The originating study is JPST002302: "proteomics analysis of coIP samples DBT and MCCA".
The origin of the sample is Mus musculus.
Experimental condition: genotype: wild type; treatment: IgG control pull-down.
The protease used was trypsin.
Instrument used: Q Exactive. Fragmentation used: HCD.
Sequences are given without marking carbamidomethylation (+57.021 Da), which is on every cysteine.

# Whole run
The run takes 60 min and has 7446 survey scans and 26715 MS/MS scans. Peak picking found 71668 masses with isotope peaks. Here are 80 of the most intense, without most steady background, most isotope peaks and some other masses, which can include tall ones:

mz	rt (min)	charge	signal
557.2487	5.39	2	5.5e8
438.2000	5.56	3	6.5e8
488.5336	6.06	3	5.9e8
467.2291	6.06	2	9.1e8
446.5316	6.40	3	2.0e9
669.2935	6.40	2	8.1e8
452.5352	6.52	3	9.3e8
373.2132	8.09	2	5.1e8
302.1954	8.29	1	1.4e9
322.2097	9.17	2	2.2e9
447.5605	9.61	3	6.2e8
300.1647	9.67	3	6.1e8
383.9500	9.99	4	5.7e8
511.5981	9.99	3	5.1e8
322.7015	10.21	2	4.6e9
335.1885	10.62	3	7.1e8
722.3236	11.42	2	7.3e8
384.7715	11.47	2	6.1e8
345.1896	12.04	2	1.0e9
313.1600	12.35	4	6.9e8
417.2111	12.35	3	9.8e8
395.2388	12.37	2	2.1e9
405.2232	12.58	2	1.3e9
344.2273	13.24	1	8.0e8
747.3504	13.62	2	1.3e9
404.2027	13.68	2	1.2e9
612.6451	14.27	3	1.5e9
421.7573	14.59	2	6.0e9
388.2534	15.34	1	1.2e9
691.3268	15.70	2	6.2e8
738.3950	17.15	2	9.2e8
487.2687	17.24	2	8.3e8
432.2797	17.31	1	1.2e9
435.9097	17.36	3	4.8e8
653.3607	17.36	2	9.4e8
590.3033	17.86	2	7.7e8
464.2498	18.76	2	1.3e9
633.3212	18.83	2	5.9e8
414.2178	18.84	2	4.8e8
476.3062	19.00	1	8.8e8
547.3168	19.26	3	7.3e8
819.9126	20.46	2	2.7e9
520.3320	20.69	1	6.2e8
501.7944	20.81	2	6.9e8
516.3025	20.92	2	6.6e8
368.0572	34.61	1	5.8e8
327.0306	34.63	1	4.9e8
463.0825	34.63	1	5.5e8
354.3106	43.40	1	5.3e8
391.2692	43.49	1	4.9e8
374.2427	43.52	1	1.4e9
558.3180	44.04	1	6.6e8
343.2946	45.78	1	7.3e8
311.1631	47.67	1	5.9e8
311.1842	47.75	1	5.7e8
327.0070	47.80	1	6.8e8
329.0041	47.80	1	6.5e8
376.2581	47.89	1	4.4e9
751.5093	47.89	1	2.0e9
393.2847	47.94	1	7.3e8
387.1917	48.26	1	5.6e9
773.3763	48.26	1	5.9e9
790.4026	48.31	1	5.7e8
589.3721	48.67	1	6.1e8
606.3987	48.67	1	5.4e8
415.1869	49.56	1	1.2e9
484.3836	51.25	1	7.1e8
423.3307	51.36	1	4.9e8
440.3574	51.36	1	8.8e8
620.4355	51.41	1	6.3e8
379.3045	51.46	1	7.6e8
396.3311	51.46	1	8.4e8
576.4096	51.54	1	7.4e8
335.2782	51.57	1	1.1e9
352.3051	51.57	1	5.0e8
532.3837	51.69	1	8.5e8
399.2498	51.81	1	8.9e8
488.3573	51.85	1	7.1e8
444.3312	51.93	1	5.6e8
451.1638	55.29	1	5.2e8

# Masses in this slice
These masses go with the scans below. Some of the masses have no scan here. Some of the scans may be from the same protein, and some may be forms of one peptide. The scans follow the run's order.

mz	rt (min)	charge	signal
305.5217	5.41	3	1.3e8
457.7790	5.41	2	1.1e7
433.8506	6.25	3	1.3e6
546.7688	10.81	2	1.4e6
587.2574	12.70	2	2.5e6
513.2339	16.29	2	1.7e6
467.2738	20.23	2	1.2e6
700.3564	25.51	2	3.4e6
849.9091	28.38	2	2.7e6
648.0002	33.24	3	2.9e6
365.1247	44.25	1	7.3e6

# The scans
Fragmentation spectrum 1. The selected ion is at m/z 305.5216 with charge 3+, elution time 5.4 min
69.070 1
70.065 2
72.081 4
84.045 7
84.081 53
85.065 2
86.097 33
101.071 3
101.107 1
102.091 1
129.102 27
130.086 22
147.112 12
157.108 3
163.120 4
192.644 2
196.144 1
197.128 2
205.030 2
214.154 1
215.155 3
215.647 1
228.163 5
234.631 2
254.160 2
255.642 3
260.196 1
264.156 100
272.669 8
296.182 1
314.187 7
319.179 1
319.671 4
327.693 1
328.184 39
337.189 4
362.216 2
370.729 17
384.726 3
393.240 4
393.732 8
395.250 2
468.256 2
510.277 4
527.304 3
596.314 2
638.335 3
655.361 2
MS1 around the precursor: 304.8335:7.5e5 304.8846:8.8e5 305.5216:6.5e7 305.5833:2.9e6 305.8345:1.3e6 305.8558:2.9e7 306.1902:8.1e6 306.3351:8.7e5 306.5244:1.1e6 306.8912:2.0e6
Likeliest peptide: RRVDQLK, 0.98
Ions assigned: imm(V) at 72.081, imm(Q-NH3) at 84.045, imm(K-NH3) at 84.081, imm(L/I) at 86.097, imm(Q) at 101.071, imm(K) at 101.107, y1-H2O+ at 129.102, y1-NH3+ at 130.086, y1+ at 147.112, b2++ at 157.108, b4-NH3++ at 255.642, y2+ at 260.196, b4++ at 264.156, b2-NH3+ at 296.182, b5-H2O++ at 319.179, b5-NH3++ at 319.671, b5++ at 328.184, b6++ at 384.726, b3-NH3+ at 395.250, b4-NH3+ at 510.277, b4+ at 527.304, b5-NH3+ at 638.335, b5+ at 655.361

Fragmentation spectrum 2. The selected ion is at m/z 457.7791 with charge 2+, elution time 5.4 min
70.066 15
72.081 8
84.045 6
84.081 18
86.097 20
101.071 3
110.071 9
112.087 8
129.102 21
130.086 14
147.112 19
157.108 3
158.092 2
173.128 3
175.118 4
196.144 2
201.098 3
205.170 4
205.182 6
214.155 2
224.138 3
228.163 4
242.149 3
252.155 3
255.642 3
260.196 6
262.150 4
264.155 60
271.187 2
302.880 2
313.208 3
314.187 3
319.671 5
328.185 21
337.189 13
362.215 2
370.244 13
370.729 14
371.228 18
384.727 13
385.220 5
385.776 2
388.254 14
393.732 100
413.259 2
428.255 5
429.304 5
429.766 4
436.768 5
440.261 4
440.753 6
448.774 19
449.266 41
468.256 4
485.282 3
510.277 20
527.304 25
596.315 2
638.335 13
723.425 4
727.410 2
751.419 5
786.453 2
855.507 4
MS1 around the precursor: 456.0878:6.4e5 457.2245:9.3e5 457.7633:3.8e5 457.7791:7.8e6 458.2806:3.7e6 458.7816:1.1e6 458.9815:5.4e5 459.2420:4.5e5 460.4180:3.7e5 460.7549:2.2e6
The same neutral mass as scan 1, at another charge and at about the same time. The peaks in common include scan 1's b4+, b4++, b5++, b6++, y1+ and y2+.
Likeliest peptide: RRVDQLK, 0.95
Ions assigned: imm(V) at 72.081, imm(Q-NH3) at 84.045, imm(K-NH3) at 84.081, imm(L/I) at 86.097, imm(Q) at 101.071, imm(R-NH3) at 112.087, y1-H2O+ at 129.102, y1-NH3+ at 130.086, y1+ at 147.112, internal-QL-CO at 214.155, internal-QL at 242.149, b4-NH3++ at 255.642, y2+ at 260.196, b4++ at 264.155, b2+ at 313.208, b5-NH3++ at 319.671, b5++ at 328.185, y3-H2O+ at 370.244, y3-NH3+ at 371.228, b6++ at 384.727, y3+ at 388.254, prec-H2O++ at 448.774, prec-NH3++ at 449.266, b4-NH3+ at 510.277, b4+ at 527.304, b5-NH3+ at 638.335, b6-NH3+ at 751.419

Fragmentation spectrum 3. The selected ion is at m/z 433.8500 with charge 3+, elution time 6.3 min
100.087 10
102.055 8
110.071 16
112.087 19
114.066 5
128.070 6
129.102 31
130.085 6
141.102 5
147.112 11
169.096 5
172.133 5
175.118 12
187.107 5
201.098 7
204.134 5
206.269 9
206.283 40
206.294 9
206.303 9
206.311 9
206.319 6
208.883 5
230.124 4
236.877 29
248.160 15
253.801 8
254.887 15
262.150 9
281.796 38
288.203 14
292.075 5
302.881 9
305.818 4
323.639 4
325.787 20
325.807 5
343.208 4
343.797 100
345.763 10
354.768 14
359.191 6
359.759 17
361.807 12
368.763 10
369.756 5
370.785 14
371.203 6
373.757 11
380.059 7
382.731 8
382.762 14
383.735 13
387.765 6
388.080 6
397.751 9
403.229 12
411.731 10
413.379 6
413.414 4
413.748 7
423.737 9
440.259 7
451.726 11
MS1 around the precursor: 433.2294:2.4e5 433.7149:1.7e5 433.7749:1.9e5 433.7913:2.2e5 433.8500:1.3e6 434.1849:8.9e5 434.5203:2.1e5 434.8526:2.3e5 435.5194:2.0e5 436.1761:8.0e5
Likeliest peptide: unidentified

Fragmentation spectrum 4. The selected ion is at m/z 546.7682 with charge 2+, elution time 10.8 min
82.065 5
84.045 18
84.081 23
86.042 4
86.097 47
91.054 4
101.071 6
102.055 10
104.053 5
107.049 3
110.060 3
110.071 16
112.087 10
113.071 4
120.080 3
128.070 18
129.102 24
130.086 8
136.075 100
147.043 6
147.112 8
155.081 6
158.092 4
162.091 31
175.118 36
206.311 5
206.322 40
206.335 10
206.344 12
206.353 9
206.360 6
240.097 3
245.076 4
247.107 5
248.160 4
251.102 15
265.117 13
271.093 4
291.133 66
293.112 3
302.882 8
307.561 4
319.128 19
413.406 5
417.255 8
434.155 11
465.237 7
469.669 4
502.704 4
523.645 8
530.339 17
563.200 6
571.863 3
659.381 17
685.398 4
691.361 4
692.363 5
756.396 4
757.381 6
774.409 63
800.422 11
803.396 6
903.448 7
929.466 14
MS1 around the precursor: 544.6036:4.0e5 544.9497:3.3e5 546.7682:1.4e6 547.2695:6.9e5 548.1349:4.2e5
Likeliest peptide: unknown

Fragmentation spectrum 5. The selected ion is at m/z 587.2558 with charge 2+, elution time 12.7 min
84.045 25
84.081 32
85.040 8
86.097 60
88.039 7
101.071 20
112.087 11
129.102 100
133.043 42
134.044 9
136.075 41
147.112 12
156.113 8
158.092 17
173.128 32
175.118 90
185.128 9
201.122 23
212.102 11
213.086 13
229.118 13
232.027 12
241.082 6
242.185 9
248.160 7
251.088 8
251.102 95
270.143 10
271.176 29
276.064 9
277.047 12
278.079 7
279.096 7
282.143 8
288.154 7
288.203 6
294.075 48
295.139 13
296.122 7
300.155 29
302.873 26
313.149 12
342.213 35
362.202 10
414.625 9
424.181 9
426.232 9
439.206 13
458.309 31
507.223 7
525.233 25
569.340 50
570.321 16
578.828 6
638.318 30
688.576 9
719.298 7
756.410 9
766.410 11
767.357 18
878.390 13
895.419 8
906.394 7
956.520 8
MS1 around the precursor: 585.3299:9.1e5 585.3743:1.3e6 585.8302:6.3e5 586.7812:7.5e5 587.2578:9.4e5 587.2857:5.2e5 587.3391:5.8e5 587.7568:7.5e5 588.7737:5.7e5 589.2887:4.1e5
Likeliest peptide: DYQELM(diox)NTK, 0.75
Ions assigned: imm(E-H2O) at 84.045, imm(K-NH3) at 84.081, imm(L/I) at 86.097, a1+ at 88.039, imm(Q) at 101.071, y1-H2O+ at 129.102, imm(Y) at 136.075, y1+ at 147.112, y2+ at 248.160, a2+ at 251.102, b2+ at 279.096, y3+ at 362.202, y7-H2O++ at 439.206, y4-H2O+ at 507.223, y4+ at 525.233, y5+ at 638.318, y6+ at 767.357, y7-NH3+ at 878.390, y7+ at 895.419

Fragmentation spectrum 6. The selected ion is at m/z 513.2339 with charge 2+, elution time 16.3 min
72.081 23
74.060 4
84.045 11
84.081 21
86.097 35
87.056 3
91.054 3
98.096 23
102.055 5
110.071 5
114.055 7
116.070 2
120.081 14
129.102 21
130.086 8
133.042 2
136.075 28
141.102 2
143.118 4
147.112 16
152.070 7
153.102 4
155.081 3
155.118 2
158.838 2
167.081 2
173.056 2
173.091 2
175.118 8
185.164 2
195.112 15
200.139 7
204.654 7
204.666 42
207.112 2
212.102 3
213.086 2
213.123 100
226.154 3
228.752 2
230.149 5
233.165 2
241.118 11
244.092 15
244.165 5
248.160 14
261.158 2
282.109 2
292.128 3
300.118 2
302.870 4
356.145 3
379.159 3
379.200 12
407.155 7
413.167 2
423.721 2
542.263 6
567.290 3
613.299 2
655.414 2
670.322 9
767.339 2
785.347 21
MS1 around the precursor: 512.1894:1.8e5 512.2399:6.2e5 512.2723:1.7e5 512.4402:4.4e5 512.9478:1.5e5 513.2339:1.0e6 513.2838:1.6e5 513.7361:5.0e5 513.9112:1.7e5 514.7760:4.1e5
Likeliest peptide: (+26)-DVDGAYMTK, 0.85
Ions assigned: imm(V) at 72.081, imm(T) at 74.060, imm(K-NH3) at 84.081, a1+ at 114.055, y1-H2O+ at 129.102, y1-NH3+ at 130.086, imm(Y) at 136.075, y1+ at 147.112, internal-DG at 173.056, a2+ at 213.123, y2-H2O+ at 230.149, b2+ at 241.118, internal-DGA at 244.092, y2+ at 248.160, internal-GAY at 292.128, b3+ at 356.145, y3+ at 379.200, internal-DGAY at 407.155, b4+ at 413.167, y4+ at 542.263, y5+ at 613.299, y6+ at 670.322, y7-H2O+ at 767.339, y7+ at 785.347

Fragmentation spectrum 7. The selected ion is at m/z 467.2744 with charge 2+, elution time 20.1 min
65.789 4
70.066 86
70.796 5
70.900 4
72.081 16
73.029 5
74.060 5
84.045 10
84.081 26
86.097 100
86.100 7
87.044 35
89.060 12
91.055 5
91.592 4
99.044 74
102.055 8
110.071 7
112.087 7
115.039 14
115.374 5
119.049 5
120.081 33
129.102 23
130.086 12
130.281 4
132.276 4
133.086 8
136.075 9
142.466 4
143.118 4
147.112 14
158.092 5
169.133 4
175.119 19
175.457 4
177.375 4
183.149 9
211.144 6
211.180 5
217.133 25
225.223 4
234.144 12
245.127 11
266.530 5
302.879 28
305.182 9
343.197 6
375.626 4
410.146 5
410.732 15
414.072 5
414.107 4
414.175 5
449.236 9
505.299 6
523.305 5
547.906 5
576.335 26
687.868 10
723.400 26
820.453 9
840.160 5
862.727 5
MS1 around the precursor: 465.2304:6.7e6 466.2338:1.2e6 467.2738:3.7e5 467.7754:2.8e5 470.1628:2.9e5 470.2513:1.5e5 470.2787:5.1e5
Likeliest peptide: IPFASIASK, 0.99
Ions assigned: imm(P) at 70.066, imm(K-NH3) at 84.081, imm(L/I) at 86.097, imm(F) at 120.081, y1-H2O+ at 129.102, y1-NH3+ at 130.086, y1+ at 147.112, a2+ at 183.149, b2+ at 211.144, internal-PF-CO at 217.133, y2+ at 234.144, internal-PF at 245.127, y3+ at 305.182, internal-ASIA at 343.197, y8++ at 410.732, y5+ at 505.299, y6+ at 576.335, y7+ at 723.400, y8+ at 820.453

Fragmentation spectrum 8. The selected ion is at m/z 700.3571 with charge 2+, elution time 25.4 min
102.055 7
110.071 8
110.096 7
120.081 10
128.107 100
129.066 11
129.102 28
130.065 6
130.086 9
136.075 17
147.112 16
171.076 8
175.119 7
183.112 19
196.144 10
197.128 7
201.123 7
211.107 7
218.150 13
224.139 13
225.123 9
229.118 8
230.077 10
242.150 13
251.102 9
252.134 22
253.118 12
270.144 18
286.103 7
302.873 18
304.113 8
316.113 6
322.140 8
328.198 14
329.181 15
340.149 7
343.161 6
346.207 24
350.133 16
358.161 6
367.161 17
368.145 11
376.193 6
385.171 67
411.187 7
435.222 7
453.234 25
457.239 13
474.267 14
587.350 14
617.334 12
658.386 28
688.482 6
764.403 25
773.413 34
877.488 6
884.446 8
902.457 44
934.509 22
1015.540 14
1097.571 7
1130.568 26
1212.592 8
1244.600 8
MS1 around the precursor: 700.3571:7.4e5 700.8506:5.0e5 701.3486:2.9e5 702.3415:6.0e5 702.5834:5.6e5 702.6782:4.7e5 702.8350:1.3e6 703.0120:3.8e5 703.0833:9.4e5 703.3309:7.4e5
Likeliest peptide: (ac)-LNDLEDALQQAK, 0.70
Ions assigned: imm(E) at 102.055, a1+ at 128.107, y1-H2O+ at 129.102, y1-NH3+ at 130.086, y1+ at 147.112, y2-NH3+ at 201.123, y2+ at 218.150, internal-DL at 229.118, internal-ND at 230.077, a2+ at 242.150, b2-H2O+ at 252.134, b2-NH3+ at 253.118, b2+ at 270.144, internal-EDA at 316.113, y3-H2O+ at 328.198, y3-NH3+ at 329.181, internal-DLE-H2O at 340.149, internal-NDL at 343.161, y3+ at 346.207, internal-DLE at 358.161, b3-H2O+ at 367.161, b3-NH3+ at 368.145, b3+ at 385.171, y4-NH3+ at 457.239, y4+ at 474.267, y5+ at 587.350, y6+ at 658.386, y7+ at 773.413, y8-H2O+ at 884.446, y8+ at 902.457, y9+ at 1015.540, y10+ at 1130.568, y11+ at 1244.600

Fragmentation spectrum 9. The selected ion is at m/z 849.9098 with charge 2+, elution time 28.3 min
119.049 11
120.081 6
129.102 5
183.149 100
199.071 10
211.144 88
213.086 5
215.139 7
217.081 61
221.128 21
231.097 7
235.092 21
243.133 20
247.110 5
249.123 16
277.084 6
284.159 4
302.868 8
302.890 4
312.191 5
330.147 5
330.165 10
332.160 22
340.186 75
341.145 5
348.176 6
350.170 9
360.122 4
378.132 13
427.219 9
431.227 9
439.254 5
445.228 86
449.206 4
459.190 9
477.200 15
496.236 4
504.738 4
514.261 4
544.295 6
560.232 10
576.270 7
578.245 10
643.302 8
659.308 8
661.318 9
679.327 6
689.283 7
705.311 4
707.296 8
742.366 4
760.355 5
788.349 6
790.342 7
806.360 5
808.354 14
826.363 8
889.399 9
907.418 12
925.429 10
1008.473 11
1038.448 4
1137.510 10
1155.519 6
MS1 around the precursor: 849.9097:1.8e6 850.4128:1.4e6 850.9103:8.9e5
Likeliest peptide: unknown

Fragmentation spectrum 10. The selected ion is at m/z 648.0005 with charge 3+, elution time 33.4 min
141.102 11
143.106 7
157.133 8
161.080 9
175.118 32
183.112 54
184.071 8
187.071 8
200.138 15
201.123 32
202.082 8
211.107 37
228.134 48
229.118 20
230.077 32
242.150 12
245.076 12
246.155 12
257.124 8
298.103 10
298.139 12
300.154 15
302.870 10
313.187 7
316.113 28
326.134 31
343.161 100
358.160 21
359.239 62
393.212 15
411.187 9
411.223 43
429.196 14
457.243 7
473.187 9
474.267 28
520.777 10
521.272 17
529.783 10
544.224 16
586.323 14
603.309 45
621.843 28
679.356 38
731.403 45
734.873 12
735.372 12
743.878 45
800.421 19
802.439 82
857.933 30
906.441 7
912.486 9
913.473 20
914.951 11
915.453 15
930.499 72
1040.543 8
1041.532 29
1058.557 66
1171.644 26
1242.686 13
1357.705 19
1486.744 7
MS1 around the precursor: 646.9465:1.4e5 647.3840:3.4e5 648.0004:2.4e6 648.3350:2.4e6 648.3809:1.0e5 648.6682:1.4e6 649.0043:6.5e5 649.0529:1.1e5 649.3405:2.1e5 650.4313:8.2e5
Likeliest peptide: LNDLEDALQQAKEDLAR, 0.99
Ions assigned: y1+ at 175.118, internal-DA at 187.071, a2+ at 200.138, internal-DL-CO at 201.123, internal-ND-CO at 202.082, b2-NH3+ at 211.107, b2+ at 228.134, internal-DL at 229.118, internal-ND at 230.077, internal-LQ at 242.150, internal-ED at 245.076, y2+ at 246.155, internal-QQ at 257.124, internal-EDA-H2O at 298.103, internal-DAL at 300.154, internal-ALQ at 313.187, internal-EDA at 316.113, b3-NH3+ at 326.134, b3+ at 343.161, internal-DLE at 358.160, y3+ at 359.239, y7-NH3++ at 393.212, internal-LEDA at 429.196, y4-NH3+ at 457.243, internal-DLED at 473.187, y4+ at 474.267, y9-H2O++ at 520.777, y9-NH3++ at 521.272, y9++ at 529.783, y10++ at 586.323, y5+ at 603.309, y11++ at 621.843, y12++ at 679.356, y6+ at 731.403, b13++ at 734.873, b13++ 13C at 735.372, y13++ at 743.878, y14++ at 800.421, y7+ at 802.439, y15++ at 857.933, y16-NH3++ at 906.441, y8-H2O+ at 912.486, y8-NH3+ at 913.473, y16++ at 914.951, y16++ 13C at 915.453, y8+ at 930.499, y9-H2O+ at 1040.543, y9-NH3+ at 1041.532, y9+ at 1058.557, y10+ at 1171.644, y11+ at 1242.686, y12+ at 1357.705, y13+ at 1486.744

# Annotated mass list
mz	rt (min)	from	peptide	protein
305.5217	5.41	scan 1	RRVDQLK	KRT1 of Homo sapiens (or a close relative), a contaminant
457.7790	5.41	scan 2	RRVDQLK	KRT1 of Homo sapiens (or a close relative), a contaminant
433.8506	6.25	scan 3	not assigned	-
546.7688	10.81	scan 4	not assigned	-
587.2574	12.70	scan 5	DYQELM(diox)NTK (uncertain)	KRT1 of Homo sapiens (or a close relative), a contaminant, if the peptide is right
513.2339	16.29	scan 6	(+26)-DVDGAYMTK	KRT1 of Homo sapiens (or a close relative), a contaminant
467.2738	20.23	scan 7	IPFASIASK	Agl
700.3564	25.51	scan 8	(ac)-LNDLEDALQQAK (uncertain)	KRT1 of Homo sapiens (or a close relative), a contaminant, if the peptide is right
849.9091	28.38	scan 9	not assigned	-
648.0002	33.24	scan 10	LNDLEDALQQAKEDLAR	KRT1 of Homo sapiens (or a close relative), a contaminant
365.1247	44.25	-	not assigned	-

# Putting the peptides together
- Scans 1, 2, 6 and 10: 3 peptides of Keratin, type II cytoskeletal 1 (KRT1, P04264, Homo sapiens), a common contaminant. These scans cover residues 240-246, 290-298 and 444-460 of its 644 residues. Scans 5 and 8 may belong here too.